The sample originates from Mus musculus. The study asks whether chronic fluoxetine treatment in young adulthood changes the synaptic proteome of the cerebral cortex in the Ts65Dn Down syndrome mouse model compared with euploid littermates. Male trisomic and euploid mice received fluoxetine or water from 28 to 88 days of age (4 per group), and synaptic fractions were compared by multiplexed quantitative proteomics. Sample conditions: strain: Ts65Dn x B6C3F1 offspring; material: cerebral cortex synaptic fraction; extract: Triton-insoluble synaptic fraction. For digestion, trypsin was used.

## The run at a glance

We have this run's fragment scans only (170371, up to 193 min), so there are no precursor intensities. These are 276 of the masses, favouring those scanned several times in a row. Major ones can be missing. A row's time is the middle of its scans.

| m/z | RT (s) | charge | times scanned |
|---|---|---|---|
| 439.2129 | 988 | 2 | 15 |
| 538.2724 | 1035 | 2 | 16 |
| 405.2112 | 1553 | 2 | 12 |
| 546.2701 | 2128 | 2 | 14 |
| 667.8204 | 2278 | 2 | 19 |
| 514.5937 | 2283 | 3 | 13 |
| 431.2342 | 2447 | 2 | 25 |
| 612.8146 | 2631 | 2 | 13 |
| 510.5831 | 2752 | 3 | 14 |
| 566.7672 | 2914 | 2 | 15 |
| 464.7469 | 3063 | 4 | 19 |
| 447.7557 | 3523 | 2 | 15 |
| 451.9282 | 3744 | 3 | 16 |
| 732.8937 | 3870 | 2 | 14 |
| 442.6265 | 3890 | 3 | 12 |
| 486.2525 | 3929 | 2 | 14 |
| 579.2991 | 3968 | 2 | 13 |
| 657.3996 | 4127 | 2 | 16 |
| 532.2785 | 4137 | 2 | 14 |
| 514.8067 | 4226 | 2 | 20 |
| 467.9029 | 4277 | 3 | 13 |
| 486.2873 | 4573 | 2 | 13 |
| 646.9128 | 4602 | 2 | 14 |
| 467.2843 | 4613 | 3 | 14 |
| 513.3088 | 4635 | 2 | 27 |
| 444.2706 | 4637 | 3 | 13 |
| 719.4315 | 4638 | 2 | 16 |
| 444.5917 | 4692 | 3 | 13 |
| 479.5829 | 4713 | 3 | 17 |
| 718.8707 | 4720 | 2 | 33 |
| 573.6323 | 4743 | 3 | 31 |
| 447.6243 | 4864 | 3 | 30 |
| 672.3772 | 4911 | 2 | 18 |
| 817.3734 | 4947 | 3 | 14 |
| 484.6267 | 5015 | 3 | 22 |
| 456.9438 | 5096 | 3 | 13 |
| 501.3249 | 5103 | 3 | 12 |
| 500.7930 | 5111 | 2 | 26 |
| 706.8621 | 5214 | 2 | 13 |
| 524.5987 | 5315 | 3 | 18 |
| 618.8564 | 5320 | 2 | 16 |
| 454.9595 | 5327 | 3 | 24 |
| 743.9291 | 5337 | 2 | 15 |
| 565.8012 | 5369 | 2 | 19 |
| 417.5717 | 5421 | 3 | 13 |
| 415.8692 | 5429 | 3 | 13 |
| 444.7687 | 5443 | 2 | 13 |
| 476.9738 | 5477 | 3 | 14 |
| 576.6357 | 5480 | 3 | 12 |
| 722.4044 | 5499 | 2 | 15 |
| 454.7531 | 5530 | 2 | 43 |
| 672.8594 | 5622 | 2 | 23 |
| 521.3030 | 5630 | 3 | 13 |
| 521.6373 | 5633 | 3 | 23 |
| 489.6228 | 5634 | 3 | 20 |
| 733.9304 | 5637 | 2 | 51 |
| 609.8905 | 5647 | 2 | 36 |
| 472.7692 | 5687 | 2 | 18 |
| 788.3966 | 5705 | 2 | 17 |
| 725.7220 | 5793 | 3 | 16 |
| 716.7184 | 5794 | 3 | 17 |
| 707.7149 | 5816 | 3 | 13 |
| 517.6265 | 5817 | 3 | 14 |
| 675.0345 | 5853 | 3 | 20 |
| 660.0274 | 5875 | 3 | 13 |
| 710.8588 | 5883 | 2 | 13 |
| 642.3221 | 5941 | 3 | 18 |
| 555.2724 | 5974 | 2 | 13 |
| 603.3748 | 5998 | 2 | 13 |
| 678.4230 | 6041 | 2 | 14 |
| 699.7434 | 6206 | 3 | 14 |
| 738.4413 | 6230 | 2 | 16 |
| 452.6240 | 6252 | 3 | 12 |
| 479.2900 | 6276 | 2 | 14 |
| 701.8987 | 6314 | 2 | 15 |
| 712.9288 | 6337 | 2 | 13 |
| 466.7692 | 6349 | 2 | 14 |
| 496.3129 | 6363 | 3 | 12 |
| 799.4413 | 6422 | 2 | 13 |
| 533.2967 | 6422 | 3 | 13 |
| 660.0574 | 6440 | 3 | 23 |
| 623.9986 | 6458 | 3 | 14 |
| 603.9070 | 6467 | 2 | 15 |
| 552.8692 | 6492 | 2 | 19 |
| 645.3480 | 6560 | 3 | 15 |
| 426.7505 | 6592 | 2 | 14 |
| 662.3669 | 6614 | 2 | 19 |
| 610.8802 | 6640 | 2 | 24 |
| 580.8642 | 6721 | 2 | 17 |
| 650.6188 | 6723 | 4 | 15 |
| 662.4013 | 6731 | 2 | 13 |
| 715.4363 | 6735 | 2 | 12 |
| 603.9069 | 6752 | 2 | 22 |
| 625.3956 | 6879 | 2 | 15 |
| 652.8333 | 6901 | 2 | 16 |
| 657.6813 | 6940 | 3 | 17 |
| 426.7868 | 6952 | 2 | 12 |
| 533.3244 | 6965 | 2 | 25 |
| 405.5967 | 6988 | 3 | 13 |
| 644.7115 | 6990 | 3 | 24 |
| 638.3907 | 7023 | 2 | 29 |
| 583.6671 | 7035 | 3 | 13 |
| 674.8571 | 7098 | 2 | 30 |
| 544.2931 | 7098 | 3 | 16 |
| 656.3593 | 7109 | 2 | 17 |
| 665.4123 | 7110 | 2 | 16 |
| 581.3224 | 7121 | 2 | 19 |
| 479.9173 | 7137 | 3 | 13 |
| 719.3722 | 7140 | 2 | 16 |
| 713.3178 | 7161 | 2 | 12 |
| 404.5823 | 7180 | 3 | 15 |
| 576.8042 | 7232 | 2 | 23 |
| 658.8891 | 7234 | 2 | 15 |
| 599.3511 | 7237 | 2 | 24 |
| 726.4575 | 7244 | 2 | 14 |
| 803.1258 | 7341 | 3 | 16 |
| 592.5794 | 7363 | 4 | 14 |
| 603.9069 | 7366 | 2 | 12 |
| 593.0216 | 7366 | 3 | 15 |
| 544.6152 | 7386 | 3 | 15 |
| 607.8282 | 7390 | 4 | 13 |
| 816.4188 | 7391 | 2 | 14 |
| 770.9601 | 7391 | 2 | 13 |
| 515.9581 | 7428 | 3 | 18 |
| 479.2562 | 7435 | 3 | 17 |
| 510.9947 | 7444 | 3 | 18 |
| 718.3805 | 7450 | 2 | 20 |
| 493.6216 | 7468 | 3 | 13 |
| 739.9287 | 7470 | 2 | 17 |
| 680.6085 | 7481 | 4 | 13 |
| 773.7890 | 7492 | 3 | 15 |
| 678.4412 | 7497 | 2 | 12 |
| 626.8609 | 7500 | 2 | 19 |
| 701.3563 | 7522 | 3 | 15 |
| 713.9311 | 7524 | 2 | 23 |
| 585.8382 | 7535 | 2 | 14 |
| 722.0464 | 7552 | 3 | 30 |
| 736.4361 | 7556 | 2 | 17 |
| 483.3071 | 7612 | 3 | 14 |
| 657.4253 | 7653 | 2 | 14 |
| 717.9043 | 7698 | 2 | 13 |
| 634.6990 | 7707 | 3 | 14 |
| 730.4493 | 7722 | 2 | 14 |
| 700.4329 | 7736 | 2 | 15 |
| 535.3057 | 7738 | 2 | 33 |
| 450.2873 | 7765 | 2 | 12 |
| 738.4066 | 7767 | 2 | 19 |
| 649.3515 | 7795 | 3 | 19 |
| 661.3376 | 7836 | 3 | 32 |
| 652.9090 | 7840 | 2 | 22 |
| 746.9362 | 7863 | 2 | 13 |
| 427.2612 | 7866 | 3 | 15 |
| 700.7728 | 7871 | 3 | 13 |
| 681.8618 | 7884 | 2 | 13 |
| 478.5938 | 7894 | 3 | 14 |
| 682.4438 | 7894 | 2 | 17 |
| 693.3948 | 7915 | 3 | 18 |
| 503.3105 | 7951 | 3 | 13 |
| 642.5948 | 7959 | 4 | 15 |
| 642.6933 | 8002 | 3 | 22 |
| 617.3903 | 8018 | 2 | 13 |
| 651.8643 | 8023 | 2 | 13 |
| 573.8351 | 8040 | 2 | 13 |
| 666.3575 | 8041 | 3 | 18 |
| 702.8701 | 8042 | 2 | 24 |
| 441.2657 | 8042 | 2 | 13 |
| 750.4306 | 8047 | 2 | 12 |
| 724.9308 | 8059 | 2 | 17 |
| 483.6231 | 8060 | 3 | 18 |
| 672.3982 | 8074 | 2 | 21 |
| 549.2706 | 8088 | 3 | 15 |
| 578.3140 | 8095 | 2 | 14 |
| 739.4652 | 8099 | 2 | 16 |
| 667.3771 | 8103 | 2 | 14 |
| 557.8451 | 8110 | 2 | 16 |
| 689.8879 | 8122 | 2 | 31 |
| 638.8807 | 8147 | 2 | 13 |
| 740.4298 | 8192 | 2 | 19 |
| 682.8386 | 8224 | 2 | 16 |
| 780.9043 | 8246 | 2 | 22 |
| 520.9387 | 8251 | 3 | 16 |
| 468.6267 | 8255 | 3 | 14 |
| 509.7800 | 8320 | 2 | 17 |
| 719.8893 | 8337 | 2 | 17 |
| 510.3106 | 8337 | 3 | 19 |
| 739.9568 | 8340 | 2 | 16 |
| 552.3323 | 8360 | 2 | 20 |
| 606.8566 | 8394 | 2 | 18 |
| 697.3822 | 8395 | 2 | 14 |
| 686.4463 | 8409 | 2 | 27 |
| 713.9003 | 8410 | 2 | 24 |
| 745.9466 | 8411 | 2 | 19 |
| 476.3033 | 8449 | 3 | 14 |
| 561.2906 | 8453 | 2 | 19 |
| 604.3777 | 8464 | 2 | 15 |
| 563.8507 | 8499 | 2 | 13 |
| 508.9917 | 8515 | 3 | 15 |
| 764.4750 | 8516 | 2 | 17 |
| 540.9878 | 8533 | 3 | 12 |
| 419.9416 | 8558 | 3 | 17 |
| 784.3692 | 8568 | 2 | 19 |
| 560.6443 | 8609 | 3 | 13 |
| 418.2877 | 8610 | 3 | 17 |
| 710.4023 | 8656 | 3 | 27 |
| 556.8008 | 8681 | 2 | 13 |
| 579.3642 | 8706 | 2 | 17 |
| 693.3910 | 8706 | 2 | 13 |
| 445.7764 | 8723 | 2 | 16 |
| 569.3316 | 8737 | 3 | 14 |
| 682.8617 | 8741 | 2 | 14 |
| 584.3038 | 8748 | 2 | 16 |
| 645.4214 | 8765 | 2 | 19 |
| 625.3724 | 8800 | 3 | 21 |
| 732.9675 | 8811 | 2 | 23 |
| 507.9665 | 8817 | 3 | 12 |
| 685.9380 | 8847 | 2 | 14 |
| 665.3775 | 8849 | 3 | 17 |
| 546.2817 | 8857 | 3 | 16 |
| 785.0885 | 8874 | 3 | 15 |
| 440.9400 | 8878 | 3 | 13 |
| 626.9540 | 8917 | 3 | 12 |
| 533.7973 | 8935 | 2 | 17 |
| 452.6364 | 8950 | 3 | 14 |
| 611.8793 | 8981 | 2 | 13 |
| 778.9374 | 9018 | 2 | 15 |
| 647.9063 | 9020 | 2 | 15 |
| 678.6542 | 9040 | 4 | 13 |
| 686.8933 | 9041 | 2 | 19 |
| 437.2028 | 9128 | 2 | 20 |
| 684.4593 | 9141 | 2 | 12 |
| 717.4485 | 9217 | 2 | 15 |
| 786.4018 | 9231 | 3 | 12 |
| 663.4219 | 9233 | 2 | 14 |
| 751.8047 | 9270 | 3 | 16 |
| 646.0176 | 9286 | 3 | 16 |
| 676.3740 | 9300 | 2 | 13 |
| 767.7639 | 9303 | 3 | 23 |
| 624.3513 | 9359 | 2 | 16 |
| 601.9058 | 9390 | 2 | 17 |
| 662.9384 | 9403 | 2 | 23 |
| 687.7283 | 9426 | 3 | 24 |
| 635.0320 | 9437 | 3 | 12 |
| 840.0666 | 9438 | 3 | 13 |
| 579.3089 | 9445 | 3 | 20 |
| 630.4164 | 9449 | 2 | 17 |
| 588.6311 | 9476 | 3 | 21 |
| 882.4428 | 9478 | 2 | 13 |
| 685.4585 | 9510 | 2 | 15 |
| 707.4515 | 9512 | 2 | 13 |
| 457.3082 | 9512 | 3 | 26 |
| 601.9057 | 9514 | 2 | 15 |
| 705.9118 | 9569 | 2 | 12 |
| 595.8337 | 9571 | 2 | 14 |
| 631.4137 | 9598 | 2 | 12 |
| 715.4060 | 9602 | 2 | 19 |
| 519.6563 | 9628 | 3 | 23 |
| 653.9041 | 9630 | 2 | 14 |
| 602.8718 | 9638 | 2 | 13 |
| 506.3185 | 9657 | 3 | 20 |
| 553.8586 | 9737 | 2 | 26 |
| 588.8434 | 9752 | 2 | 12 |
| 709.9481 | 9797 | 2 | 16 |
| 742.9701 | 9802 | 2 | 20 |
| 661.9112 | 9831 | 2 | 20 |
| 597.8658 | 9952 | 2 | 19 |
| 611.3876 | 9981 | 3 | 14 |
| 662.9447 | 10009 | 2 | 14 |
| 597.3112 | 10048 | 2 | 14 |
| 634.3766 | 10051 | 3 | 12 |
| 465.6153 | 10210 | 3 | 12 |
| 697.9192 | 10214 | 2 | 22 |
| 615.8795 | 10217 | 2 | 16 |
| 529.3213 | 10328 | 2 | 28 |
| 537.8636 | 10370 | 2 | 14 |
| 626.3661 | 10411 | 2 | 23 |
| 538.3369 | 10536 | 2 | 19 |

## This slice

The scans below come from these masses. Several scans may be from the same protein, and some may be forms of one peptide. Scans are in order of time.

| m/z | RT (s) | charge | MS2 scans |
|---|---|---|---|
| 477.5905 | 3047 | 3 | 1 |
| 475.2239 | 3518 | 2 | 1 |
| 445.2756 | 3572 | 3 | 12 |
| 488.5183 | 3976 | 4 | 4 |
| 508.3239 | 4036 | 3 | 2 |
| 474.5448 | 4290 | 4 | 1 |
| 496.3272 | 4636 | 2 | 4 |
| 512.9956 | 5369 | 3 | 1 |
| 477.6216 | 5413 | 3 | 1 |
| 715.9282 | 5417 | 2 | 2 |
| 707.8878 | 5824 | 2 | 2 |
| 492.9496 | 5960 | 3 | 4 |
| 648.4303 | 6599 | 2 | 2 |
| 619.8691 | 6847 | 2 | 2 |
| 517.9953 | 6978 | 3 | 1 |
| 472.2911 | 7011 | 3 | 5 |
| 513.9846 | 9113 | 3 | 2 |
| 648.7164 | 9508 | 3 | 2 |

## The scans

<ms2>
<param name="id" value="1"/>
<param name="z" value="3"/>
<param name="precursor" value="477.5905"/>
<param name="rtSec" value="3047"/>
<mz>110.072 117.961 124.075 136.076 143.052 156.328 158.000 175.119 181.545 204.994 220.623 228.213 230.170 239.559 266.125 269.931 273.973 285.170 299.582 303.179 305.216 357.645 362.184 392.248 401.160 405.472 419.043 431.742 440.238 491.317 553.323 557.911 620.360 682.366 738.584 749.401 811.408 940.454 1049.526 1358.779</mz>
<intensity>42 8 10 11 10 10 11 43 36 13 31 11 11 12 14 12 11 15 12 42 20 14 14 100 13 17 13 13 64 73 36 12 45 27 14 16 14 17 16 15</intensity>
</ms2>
Best hit: [TMTpro]-SVEEELHQR 0.99
Peak assignments: {"Imm-H": 110.072, "y_1": 175.119, "y_3²⁺": 220.623, "int. HQ": 266.125, "y_2-H2O": 285.170, "y_2": 303.179, "cleaved tag": 305.216, "b_1": 392.248, "y_3": 440.238, "b_2": 491.317, "y_4": 553.323, "b_3": 620.360, "y_5": 682.366, "b_4": 749.401, "y_6": 811.408, "y_7": 940.454}

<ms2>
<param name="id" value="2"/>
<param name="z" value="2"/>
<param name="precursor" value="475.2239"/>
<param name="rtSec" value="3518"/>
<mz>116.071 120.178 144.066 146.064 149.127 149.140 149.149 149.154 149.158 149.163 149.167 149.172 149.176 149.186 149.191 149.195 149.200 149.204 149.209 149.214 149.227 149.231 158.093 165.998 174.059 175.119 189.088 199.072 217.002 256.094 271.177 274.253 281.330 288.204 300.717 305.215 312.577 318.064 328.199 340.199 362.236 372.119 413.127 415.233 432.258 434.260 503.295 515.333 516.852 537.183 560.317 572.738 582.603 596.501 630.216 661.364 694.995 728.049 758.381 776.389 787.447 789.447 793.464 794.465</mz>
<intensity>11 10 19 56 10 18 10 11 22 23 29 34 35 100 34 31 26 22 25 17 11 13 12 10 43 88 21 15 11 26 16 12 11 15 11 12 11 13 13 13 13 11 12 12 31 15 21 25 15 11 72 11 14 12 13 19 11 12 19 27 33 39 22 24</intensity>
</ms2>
Best hit: [Acetyl]-MDTGAGSIR 0.99
Peak assignments: {"a_1": 146.064, "y_1-NH3": 158.093, "b_1": 174.059, "y_1": 175.119, "y_2-NH3": 271.177, "y_2": 288.204, "y_4-NH3": 415.233, "y_4": 432.258, "y_5": 503.295, "y_6": 560.317, "y_7": 661.364, "y_8-H2O": 758.381, "y_8": 776.389}

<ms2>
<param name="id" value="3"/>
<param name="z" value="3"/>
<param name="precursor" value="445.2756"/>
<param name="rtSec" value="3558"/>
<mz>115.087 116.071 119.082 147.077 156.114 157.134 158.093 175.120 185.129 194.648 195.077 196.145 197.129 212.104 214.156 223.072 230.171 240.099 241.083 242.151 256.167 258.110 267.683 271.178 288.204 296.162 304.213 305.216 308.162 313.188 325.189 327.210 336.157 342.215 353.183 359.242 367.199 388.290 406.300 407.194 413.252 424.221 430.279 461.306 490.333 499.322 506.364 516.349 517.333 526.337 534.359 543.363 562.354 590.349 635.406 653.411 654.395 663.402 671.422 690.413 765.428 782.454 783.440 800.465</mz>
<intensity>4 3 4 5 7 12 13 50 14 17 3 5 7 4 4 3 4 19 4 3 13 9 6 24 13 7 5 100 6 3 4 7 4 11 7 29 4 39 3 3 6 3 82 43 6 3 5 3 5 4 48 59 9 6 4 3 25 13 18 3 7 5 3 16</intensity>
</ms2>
Best hit: TK[TMTpro]EQLAALR 0.99
Peak assignments: {"int. LA-CO": 157.134, "y_1-NH3": 158.093, "y_1": 175.120, "int. LA": 185.129, "int. QL-CO": 214.156, "int. EQ-H2O": 240.099, "int. QL": 242.151, "int. LAA": 256.167, "int. EQ": 258.110, "b_2²⁺": 267.683, "y_2-NH3": 271.178, "y_2": 288.204, "cleaved tag": 305.216, "int. QLA": 313.188, "y_3-NH3": 342.215, "y_3": 359.242, "y_4-NH3": 413.252, "y_4": 430.279, "a_2": 506.364, "b_2-H2O": 516.349, "b_2-NH3": 517.333, "y_5-NH3": 526.337, "b_2": 534.359, "y_5": 543.363, "int. K[TMTpro]E": 562.354, "a_3": 635.406, "y_6-NH3": 654.395, "b_3": 663.402, "y_6": 671.422, "int. K[TMTpro]EQ": 690.413, "y_7-H2O": 782.454, "y_7-NH3": 783.440, "y_7": 800.465}

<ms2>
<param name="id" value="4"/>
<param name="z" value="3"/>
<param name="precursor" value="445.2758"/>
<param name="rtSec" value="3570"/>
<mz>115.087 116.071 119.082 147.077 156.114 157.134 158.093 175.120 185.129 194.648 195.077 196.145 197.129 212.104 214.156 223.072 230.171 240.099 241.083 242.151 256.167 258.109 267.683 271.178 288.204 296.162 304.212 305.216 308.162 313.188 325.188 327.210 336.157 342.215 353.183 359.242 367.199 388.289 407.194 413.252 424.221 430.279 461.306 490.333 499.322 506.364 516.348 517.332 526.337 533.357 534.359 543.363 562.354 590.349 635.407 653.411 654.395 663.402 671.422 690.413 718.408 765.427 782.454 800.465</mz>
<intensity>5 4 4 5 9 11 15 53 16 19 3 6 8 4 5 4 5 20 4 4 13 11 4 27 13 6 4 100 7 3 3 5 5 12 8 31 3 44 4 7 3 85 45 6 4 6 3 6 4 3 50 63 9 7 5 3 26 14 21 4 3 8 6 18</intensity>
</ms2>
Same precursor as scan 3 and at about the same time. The peaks in common include that scan's b_3, y_1, y_2, y_3, y_4, y_5, y_6 and y_7.
Best hit: TK[TMTpro]EQLAALR 0.99
Peak assignments: {"int. LA-CO": 157.134, "y_1-NH3": 158.093, "y_1": 175.120, "int. LA": 185.129, "int. QL-CO": 214.156, "int. EQ-H2O": 240.099, "int. QL": 242.151, "int. LAA": 256.167, "int. EQ": 258.109, "b_2²⁺": 267.683, "y_2-NH3": 271.178, "y_2": 288.204, "cleaved tag": 305.216, "int. QLA": 313.188, "y_3-NH3": 342.215, "y_3": 359.242, "y_4-NH3": 413.252, "y_4": 430.279, "a_2": 506.364, "b_2-H2O": 516.348, "b_2-NH3": 517.332, "y_5-NH3": 526.337, "b_2": 534.359, "y_5": 543.363, "int. K[TMTpro]E": 562.354, "a_3": 635.407, "y_6-NH3": 654.395, "b_3": 663.402, "y_6": 671.422, "int. K[TMTpro]EQ": 690.413, "y_7-H2O": 782.454, "y_7": 800.465}

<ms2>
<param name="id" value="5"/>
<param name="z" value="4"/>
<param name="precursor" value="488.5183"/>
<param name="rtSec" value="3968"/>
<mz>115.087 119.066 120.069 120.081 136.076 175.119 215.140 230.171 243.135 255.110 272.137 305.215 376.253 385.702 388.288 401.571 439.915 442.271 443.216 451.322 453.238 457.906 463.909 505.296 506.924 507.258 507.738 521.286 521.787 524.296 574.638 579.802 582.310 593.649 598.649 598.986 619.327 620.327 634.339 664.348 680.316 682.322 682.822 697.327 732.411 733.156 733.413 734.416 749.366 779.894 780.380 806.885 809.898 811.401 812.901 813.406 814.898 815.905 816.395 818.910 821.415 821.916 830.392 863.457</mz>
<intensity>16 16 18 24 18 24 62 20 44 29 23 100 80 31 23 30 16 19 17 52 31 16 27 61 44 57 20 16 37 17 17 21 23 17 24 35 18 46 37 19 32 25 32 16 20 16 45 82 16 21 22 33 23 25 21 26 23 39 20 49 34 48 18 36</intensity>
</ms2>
Best hit: [TMTpro]-AEEDRYFREK[TMTpro] 0.99
Peak assignments: {"Imm-F": 120.081, "Imm-Y": 136.076, "cleaved tag": 305.215, "b_1": 376.253, "y_6³⁺": 401.571, "y_7³⁺": 439.915, "y_4²⁺": 442.271, "y_1": 451.322, "b_5²⁺": 453.238, "b_8³⁺": 457.906, "b_2": 505.296, "b_3": 634.339, "b_4": 749.366, "y_9-NH3²⁺": 779.894}

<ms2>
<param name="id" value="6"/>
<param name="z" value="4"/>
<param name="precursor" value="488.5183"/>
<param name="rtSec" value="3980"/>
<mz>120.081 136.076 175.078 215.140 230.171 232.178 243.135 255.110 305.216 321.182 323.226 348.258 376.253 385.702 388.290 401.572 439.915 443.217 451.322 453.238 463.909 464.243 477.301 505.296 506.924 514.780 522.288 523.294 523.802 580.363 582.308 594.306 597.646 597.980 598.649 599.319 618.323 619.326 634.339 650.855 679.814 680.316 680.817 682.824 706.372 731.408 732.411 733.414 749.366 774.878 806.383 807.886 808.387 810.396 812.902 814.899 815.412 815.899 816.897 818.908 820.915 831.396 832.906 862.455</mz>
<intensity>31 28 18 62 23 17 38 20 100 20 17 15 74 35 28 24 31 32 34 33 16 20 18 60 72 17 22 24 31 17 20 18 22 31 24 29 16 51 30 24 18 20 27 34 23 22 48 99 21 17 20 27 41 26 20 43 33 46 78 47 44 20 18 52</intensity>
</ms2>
The same precursor as scan 5 and at about the same time. Recurring here: scan 5's b_1, b_2, b_3, b_4, b_5²⁺, y_1, y_6³⁺ and y_7³⁺.
Best hit: [TMTpro]-AEEDRYFREK[TMTpro] 0.99
Peak assignments: {"Imm-F": 120.081, "Imm-Y": 136.076, "cleaved tag": 305.216, "a_1": 348.258, "b_1": 376.253, "y_6³⁺": 401.572, "y_7³⁺": 439.915, "y_1": 451.322, "b_5²⁺": 453.238, "a_2": 477.301, "b_2": 505.296, "y_5²⁺": 523.802, "y_2": 580.363, "b_3": 634.339, "y_7-NH3²⁺": 650.855, "b_4": 749.366}

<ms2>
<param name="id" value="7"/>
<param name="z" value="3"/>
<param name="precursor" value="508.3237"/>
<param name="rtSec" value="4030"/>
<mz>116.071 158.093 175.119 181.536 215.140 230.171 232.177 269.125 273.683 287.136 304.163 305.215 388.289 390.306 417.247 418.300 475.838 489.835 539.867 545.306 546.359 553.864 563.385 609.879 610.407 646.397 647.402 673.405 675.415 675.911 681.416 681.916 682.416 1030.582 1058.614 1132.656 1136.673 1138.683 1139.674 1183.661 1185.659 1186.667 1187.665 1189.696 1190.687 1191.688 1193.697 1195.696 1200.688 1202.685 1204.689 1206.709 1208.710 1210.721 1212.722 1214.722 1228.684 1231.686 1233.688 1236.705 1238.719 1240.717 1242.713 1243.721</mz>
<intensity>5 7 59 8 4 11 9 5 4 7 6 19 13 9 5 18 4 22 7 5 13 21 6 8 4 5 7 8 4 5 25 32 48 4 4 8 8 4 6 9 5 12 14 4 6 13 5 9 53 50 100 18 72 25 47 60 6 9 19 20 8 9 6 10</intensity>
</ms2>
Best hit: [TMTpro]-LQK[TMTpro]QIER 0.95
Peak assignments: {"y_1-NH3": 158.093, "y_1": 175.119, "y_2-NH3": 287.136, "y_2": 304.163, "cleaved tag": 305.215, "a_1": 390.306, "y_3": 417.247, "b_1": 418.300, "b_3²⁺": 489.835, "y_4": 545.306, "b_2": 546.359, "b_4²⁺": 553.864, "b_5²⁺": 610.407}

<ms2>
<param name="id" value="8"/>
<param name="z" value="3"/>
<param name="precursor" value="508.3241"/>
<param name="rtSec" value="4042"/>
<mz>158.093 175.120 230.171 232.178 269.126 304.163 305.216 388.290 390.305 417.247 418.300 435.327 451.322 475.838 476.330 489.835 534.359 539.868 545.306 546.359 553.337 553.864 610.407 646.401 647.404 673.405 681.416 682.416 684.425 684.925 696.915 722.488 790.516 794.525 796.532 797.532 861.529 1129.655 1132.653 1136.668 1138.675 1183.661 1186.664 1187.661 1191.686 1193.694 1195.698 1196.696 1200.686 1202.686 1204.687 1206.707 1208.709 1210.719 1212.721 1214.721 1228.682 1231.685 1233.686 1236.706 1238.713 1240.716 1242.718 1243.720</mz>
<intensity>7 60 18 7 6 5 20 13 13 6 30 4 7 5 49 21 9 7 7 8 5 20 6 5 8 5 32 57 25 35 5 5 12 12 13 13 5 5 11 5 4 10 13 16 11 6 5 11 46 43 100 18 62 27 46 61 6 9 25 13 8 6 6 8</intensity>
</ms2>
Same precursor as scan 7 and at about the same time. Shared peaks include scan 7's b_2, b_3²⁺, b_4²⁺, b_5²⁺, y_1, y_2, y_3 and y_4.
Best hit: [TMTpro]-LQK[TMTpro]QIER 0.95
Peak assignments: {"y_1-NH3": 158.093, "y_1": 175.120, "y_2": 304.163, "cleaved tag": 305.216, "a_1": 390.305, "y_3": 417.247, "b_1": 418.300, "b_3²⁺": 489.835, "y_4": 545.306, "b_2": 546.359, "y_6²⁺": 553.337, "b_4²⁺": 553.864, "b_5²⁺": 610.407}

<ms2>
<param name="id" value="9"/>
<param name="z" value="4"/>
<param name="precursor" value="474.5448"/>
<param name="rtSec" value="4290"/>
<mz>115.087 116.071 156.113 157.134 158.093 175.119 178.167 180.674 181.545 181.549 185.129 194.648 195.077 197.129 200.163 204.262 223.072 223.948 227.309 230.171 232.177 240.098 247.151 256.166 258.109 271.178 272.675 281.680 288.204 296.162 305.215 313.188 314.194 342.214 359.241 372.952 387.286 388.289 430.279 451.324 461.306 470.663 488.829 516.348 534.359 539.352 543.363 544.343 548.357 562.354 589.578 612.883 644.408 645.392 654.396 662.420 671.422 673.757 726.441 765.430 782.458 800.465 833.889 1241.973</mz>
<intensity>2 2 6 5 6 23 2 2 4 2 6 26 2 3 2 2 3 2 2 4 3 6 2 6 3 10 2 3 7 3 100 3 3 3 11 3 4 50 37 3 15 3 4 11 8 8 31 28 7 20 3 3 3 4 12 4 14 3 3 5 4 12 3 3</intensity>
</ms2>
Relative to scan 4, the neutral mass is about 561.34 Da heavier. The peaks in common include that scan's y_1, y_2, y_3, y_4, y_5, y_6 and y_7. Moved by the same mass, divided by the ion's charge: scan 4's b_2²⁺ to 548.357 (b_4²⁺ here).
Best hit: EK[TMTpro]TK[TMTpro]EQLAALR 0.99
Peak assignments: {"int. LA-CO": 157.134, "y_1-NH3": 158.093, "y_1": 175.119, "int. LA": 185.129, "int. EQ-H2O": 240.098, "int. LAA": 256.166, "int. EQ": 258.109, "y_2-NH3": 271.178, "b_2-H2O²⁺": 272.675, "b_2²⁺": 281.680, "y_2": 288.204, "cleaved tag": 305.215, "int. QLA": 313.188, "y_3-NH3": 342.214, "y_3": 359.241, "y_4": 430.279, "a_2": 534.359, "b_4-H2O²⁺": 539.352, "y_5": 543.363, "b_2-H2O": 544.343, "b_4²⁺": 548.357, "b_2": 562.354, "b_5²⁺": 612.883, "b_3-H2O": 645.392, "y_6-NH3": 654.396, "y_6": 671.422, "y_7-H2O": 782.458, "y_7": 800.465}

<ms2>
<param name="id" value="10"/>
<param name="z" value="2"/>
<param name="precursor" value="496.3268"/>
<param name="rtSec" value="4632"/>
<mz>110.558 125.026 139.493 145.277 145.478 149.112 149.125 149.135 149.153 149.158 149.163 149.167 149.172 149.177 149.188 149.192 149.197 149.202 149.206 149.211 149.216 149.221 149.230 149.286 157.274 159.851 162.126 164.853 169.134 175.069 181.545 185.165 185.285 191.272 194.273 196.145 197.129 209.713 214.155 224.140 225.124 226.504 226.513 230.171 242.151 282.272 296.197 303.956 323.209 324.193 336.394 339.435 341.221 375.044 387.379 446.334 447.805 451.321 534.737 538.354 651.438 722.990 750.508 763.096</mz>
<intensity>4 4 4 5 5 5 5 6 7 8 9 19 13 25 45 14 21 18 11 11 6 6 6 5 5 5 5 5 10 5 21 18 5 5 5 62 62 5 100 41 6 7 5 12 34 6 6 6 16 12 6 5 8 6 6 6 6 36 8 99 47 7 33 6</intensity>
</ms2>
Best hit: GAIVLSK[TMTpro] 0.90
Peak assignments: {"a_3": 214.155, "b_3-H2O": 224.140, "b_3": 242.151, "b_4-H2O": 323.209, "b_4": 341.221, "y_1": 451.321, "y_2": 538.354, "y_3": 651.438, "y_4": 750.508}

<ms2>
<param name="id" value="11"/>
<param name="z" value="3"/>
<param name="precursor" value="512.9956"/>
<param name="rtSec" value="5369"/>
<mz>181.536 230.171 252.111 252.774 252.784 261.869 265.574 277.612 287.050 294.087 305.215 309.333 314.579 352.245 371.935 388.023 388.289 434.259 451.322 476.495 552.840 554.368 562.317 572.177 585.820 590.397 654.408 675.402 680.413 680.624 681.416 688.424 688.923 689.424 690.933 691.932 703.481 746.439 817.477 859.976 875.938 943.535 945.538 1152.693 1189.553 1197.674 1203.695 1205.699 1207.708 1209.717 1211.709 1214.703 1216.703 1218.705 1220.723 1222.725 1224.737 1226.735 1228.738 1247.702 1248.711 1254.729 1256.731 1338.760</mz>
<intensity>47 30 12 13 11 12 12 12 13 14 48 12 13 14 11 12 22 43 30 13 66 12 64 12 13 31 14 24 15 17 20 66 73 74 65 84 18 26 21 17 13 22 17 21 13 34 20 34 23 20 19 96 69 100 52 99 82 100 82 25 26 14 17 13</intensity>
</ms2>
Best hit: [TMTpro]-EQLAALRK[TMTpro] 0.85
Peak assignments: {"cleaved tag": 305.215, "y_3-NH3²⁺": 352.245, "b_1": 434.259, "y_1": 451.322, "b_2": 562.317, "y_2-NH3": 590.397, "b_3": 675.402, "y_3-NH3": 703.481, "b_4": 746.439, "b_5": 817.477}

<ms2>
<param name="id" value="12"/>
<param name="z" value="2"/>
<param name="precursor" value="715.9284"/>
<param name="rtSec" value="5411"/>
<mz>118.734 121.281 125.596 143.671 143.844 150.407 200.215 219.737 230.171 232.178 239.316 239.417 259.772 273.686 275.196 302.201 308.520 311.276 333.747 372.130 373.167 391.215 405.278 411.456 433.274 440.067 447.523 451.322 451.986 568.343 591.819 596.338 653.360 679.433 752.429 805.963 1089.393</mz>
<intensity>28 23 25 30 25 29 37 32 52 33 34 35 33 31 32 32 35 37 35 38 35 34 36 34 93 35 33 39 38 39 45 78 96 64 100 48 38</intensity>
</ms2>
Best hit: [TMTpro]-GAYGVVEK[TMTpro] 0.99
Peak assignments: {"a_2": 405.278, "b_2": 433.274, "y_1": 451.322, "a_3": 568.343, "b_3": 596.338, "b_4": 653.360, "y_3": 679.433, "b_5": 752.429}

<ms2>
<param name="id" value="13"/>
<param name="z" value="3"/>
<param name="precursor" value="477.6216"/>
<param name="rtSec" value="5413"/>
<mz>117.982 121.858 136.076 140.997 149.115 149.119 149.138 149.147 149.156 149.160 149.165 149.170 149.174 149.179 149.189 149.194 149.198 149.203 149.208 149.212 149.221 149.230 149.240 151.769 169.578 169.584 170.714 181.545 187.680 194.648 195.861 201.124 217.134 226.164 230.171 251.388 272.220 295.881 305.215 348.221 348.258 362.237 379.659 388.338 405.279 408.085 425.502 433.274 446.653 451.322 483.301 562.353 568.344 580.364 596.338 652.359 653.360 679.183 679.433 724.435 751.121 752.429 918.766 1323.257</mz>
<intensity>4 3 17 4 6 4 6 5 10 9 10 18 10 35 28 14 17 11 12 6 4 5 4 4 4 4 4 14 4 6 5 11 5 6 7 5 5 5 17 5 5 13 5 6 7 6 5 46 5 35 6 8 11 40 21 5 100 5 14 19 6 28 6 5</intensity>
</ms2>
Same neutral mass as scan 12, in a different charge state and at about the same time. The peaks in common include that scan's b_2, b_3, b_4, b_5, y_1 and y_3.
Best hit: [TMTpro]-GAYGVVEK[TMTpro] 0.99
Peak assignments: {"Imm-Y": 136.076, "y_1²⁺": 226.164, "cleaved tag": 305.215, "b_1": 362.237, "a_2": 405.279, "b_2": 433.274, "y_1": 451.322, "y_2-H2O": 562.353, "a_3": 568.344, "y_2": 580.364, "b_3": 596.338, "b_4": 653.360, "y_3": 679.433, "a_5": 724.435, "b_5": 752.429}

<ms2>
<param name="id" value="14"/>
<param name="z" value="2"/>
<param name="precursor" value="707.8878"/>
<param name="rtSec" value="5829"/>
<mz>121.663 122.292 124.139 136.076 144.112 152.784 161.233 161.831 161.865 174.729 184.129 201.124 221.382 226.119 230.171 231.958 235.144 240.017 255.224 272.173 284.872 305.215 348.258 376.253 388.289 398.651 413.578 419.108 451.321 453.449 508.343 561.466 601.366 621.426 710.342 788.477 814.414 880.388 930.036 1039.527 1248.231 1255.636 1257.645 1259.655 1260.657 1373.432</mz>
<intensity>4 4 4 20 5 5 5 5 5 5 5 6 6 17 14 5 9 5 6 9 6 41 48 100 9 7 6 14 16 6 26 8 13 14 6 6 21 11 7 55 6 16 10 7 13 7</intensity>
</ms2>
Best hit: no reliable match

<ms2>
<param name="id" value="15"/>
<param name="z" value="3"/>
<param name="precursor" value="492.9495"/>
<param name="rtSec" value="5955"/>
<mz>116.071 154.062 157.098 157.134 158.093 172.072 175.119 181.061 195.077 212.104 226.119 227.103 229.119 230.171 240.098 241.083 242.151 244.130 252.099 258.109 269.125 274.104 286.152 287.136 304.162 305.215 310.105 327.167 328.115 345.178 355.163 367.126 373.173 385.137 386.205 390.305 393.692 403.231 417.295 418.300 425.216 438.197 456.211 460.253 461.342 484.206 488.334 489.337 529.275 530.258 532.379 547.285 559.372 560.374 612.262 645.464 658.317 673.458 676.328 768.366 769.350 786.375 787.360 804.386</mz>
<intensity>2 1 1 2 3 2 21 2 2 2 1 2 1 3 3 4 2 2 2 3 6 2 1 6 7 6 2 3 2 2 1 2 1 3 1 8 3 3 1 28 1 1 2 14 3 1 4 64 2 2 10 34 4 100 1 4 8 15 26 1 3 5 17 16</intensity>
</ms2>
Best hit: [TMTpro]-LAAIQESGVER 0.99
Peak assignments: {"int. GV": 157.098, "y_1-NH3": 158.093, "y_1": 175.119, "int. SGV-H2O": 226.119, "int. VE": 229.119, "int. QE-H2O": 240.098, "int. IQ": 242.151, "int. SGV": 244.130, "int. QE": 258.109, "int. ESG": 274.104, "y_2-H2O": 286.152, "y_2-NH3": 287.136, "y_2": 304.162, "cleaved tag": 305.215, "int. ESGV": 373.173, "y_3-NH3": 386.205, "a_1": 390.305, "y_7-H2O²⁺": 393.692, "y_3": 403.231, "b_1": 418.300, "y_4": 460.253, "a_2": 461.342, "b_2": 489.337, "y_5-H2O": 529.275, "y_5-NH3": 530.258, "a_3": 532.379, "y_5": 547.285, "b_3": 560.374, "a_4": 645.464, "y_6-H2O": 658.317, "b_4": 673.458, "y_6": 676.328, "y_7-H2O": 786.375, "y_7-NH3": 787.360, "y_7": 804.386}

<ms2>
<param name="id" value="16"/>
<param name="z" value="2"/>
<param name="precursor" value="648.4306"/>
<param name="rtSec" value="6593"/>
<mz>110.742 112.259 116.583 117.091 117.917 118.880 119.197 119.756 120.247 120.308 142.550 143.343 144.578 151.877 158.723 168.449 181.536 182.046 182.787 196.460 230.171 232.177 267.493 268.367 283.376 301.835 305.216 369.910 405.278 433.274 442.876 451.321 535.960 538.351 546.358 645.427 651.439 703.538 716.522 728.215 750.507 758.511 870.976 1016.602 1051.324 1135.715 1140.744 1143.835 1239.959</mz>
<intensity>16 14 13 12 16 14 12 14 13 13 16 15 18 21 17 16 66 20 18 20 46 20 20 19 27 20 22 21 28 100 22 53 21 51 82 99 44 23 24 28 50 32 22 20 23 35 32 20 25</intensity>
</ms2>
Against scan 10, the neutral mass is about 304.21 Da heavier. Shared peaks include scan 10's y_1, y_2, y_3 and y_4. Moved by the same mass: that scan's b_3 to 546.358, b_4 to 645.427.
Best hit: [TMTpro]-GAIVLSK[TMTpro] 0.95
Peak assignments: {"cleaved tag": 305.216, "a_2": 405.278, "b_2": 433.274, "y_1": 451.321, "y_2": 538.351, "b_3": 546.358, "b_4": 645.427, "y_3": 651.439, "y_4": 750.507, "b_5": 758.511}

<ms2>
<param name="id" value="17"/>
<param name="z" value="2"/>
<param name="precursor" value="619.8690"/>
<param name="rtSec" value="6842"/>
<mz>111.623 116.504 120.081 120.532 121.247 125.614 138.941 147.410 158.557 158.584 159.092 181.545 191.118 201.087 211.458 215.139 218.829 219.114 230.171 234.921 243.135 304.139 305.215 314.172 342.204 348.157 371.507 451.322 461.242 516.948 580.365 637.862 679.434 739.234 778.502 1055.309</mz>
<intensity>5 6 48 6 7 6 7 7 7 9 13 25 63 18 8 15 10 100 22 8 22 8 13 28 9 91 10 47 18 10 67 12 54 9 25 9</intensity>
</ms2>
Best hit: FAELVVEK[TMTpro] 0.99
Peak assignments: {"Imm-F": 120.081, "a_2": 191.118, "int. AE": 201.087, "int. EL-CO": 215.139, "b_2": 219.114, "int. EL": 243.135, "cleaved tag": 305.215, "int. AEL": 314.172, "int. ELV": 342.204, "b_3": 348.157, "y_1": 451.322, "b_4": 461.242, "y_2": 580.365, "y_3": 679.434, "y_4": 778.502}

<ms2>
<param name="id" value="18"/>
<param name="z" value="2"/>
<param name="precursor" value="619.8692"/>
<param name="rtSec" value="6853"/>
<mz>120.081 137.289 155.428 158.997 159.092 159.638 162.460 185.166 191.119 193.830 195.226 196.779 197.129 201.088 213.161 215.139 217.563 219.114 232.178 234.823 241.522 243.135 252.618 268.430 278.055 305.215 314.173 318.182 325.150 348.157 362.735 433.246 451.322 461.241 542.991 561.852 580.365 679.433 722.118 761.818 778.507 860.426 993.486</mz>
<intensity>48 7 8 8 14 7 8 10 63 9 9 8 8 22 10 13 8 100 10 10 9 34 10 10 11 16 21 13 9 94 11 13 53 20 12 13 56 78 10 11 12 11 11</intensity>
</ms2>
Same precursor as scan 17 and at about the same time. Shared peaks include scan 17's b_2, b_3, b_4, y_1, y_2, y_3 and y_4.
Best hit: FAELVVEK[TMTpro] 0.99
Peak assignments: {"Imm-F": 120.081, "int. LV-CO": 185.166, "a_2": 191.119, "int. AE": 201.088, "int. LV": 213.161, "int. EL-CO": 215.139, "b_2": 219.114, "int. EL": 243.135, "cleaved tag": 305.215, "int. AEL": 314.173, "b_3": 348.157, "a_4": 433.246, "y_1": 451.322, "b_4": 461.241, "y_2": 580.365, "y_3": 679.433, "y_4": 778.507}

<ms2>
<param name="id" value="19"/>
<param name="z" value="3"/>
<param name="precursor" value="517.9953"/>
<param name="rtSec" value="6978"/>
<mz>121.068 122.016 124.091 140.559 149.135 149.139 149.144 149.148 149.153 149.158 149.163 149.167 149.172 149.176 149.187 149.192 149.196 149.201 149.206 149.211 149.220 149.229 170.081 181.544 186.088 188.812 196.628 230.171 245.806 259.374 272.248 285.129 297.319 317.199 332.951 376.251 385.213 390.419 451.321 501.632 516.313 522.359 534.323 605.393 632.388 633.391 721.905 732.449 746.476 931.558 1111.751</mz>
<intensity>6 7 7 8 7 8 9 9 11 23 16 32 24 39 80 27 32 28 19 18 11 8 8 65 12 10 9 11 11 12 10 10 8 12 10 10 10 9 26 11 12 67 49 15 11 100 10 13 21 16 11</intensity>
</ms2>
Best hit: [TMTpro]-AGTVIANVAK[TMTpro] 0.99
Peak assignments: {"b_1": 376.251, "y_1": 451.321, "b_3-H2O": 516.313, "y_2": 522.359, "b_3": 534.323, "a_4": 605.393, "b_4": 633.391, "b_5": 746.476, "b_7": 931.558}

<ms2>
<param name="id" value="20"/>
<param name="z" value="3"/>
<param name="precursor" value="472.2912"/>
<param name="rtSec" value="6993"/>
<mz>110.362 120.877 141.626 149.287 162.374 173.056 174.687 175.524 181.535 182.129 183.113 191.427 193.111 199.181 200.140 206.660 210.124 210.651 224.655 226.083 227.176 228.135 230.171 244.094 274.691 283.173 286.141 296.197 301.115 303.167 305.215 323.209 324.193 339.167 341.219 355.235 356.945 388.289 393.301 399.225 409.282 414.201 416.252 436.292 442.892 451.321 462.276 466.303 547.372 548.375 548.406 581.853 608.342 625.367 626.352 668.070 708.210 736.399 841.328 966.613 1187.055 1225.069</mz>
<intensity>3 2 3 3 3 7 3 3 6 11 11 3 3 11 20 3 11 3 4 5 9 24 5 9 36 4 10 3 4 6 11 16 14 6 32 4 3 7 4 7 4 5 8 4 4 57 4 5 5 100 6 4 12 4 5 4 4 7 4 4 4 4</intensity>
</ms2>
Best hit: QVLLGDQIPK[TMTpro] 0.99
Peak assignments: {"int. GD": 173.056, "int. LL-CO": 199.181, "a_2": 200.140, "b_2-H2O": 210.124, "int. LL": 227.176, "b_2": 228.135, "int. DQ": 244.094, "y_2²⁺": 274.691, "int. LGD": 286.141, "int. GDQ": 301.115, "cleaved tag": 305.215, "b_3-H2O": 323.209, "b_3-NH3": 324.193, "b_3": 341.219, "int. LLGD": 399.225, "int. LGDQ": 414.201, "b_4-H2O": 436.292, "y_1": 451.321, "y_2": 548.375, "b_6-H2O": 608.342, "b_6": 626.352, "b_7-H2O": 736.399}

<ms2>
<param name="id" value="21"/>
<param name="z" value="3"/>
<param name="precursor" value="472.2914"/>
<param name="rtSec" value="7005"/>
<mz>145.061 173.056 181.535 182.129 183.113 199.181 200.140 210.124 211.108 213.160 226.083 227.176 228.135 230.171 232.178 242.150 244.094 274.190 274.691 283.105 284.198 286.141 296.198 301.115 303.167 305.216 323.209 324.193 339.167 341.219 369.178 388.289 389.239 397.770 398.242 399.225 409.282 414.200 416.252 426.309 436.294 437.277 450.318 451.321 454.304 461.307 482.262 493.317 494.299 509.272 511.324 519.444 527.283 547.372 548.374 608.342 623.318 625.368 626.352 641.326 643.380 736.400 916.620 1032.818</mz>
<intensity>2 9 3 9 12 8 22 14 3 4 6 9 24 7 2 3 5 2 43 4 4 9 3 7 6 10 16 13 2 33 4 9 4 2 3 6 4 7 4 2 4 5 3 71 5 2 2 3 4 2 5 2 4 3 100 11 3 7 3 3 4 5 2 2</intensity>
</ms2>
The same precursor as scan 20 and at about the same time. Shared peaks include scan 20's b_2, b_3, b_6, y_1, y_2 and y_2²⁺.
Best hit: QVLLGDQIPK[TMTpro] 0.99
Peak assignments: {"int. GD-CO": 145.061, "int. GD": 173.056, "int. LL-CO": 199.181, "a_2": 200.140, "b_2-H2O": 210.124, "b_2-NH3": 211.108, "int. VL": 213.160, "int. LL": 227.176, "b_2": 228.135, "int. QI": 242.150, "int. DQ": 244.094, "y_2²⁺": 274.691, "int. LLG": 284.198, "int. LGD": 286.141, "int. GDQ": 301.115, "cleaved tag": 305.216, "b_3-H2O": 323.209, "b_3-NH3": 324.193, "b_3": 341.219, "int. LLGD": 399.225, "int. LGDQ": 414.200, "a_4": 426.309, "b_4-H2O": 436.294, "b_4-NH3": 437.277, "y_1": 451.321, "b_4": 454.304, "b_5-H2O": 493.317, "b_5-NH3": 494.299, "b_5": 511.324, "y_2": 548.374, "b_6-H2O": 608.342, "b_6": 626.352, "b_7-H2O": 736.400}

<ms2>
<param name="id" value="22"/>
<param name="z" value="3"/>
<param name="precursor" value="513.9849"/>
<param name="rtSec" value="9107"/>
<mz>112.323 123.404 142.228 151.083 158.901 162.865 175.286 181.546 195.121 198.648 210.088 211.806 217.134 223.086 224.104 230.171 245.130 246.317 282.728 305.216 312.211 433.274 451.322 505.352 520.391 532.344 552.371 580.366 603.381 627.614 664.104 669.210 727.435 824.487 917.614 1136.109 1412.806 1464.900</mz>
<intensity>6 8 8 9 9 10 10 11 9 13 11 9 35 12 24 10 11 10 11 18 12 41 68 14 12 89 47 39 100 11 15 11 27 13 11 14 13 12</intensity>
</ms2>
Best hit: [TMTpro]-AGVALPFEK[TMTpro] 0.99
Peak assignments: {"int. PF-CO": 217.134, "int. PF": 245.130, "cleaved tag": 305.216, "b_2": 433.274, "y_1": 451.322, "b_3": 532.344, "y_2": 580.366, "b_4": 603.381, "y_3": 727.435, "y_4": 824.487}

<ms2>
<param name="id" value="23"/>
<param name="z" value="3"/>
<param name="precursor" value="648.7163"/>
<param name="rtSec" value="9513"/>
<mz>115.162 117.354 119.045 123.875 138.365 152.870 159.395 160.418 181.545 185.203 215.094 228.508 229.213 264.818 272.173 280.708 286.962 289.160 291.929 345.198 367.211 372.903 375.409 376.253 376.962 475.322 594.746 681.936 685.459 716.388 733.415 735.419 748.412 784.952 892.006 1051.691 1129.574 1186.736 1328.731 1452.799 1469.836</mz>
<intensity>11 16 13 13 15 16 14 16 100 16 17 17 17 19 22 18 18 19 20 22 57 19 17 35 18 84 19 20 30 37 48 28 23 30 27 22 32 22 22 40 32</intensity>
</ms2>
Best hit: [TMTpro]-AVPLINAIDTGRFPR 0.90
Peak assignments: {"y_2": 272.173, "y_6²⁺": 367.211, "b_1": 376.253, "b_2": 475.322, "b_4": 685.459, "y_6-NH3": 716.388, "y_6": 733.415, "y_13²⁺": 735.419, "y_14²⁺": 784.952, "y_10-NH3": 1129.574, "y_13-NH3": 1452.799, "y_13": 1469.836}

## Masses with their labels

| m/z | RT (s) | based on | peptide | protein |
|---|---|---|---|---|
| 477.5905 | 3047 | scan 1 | [TMTpro]-SVEEELHQR | Map4k3 |
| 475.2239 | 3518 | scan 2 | [Acetyl]-MDTGAGSIR | Atp5if1 |
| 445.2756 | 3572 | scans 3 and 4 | TK[TMTpro]EQLAALR | Atp5if1 |
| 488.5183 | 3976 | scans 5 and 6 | [TMTpro]-AEEDRYFREK[TMTpro] | Atp5if1 |
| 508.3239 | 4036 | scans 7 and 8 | [TMTpro]-LQK[TMTpro]QIER | Atp5if1 (or a close relative) |
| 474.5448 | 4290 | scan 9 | EK[TMTpro]TK[TMTpro]EQLAALR | Atp5if1 |
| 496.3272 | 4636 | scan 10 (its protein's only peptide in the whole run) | GAIVLSK[TMTpro] | Myoc (rests on one peptide) |
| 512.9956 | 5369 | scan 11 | [TMTpro]-EQLAALRK[TMTpro] | Atp5if1 |
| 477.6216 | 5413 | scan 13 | [TMTpro]-GAYGVVEK[TMTpro] | Map2k6 (or a close relative) |
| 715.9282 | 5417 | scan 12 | [TMTpro]-GAYGVVEK[TMTpro] | Map2k6 (or a close relative) |
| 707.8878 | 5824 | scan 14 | unlabelled | - |
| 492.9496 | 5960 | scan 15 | [TMTpro]-LAAIQESGVER | Psmb6 |
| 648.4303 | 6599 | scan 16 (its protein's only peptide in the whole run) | [TMTpro]-GAIVLSK[TMTpro] | Myoc (rests on one peptide) |
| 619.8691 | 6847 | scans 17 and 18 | FAELVVEK[TMTpro] | Pcdh19 |
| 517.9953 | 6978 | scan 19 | [TMTpro]-AGTVIANVAK[TMTpro] | Pcdh19 |
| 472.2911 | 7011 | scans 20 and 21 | QVLLGDQIPK[TMTpro] | Psmb6 |
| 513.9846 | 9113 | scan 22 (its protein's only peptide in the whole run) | [TMTpro]-AGVALPFEK[TMTpro] | Wwp2 (rests on one peptide) |
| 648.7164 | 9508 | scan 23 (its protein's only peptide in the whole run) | [TMTpro]-AVPLINAIDTGRFPR | Commd10 (rests on one peptide) |

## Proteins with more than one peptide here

- Scans 2, 3, 4, 5, 6, 7, 8, 9 and 11: 6 peptides of ATPase inhibitor, mitochondrial (Atp5if1, O35143). These scans cover residues 33-41, 53-72 and 88-94 of its 106 residues. 1 of the peptides could also come from a close relative.
- Scans 15, 20 and 21: 2 peptides of Proteasome subunit beta type-6 (Psmb6, Q60692). These scans cover residues 209-229 of its 238 residues.
- Scans 17, 18 and 19: 2 peptides of Protocadherin-19 (Pcdh19, Q80TF3). These scans cover residues 35-44 and 187-194 of its 1145 residues.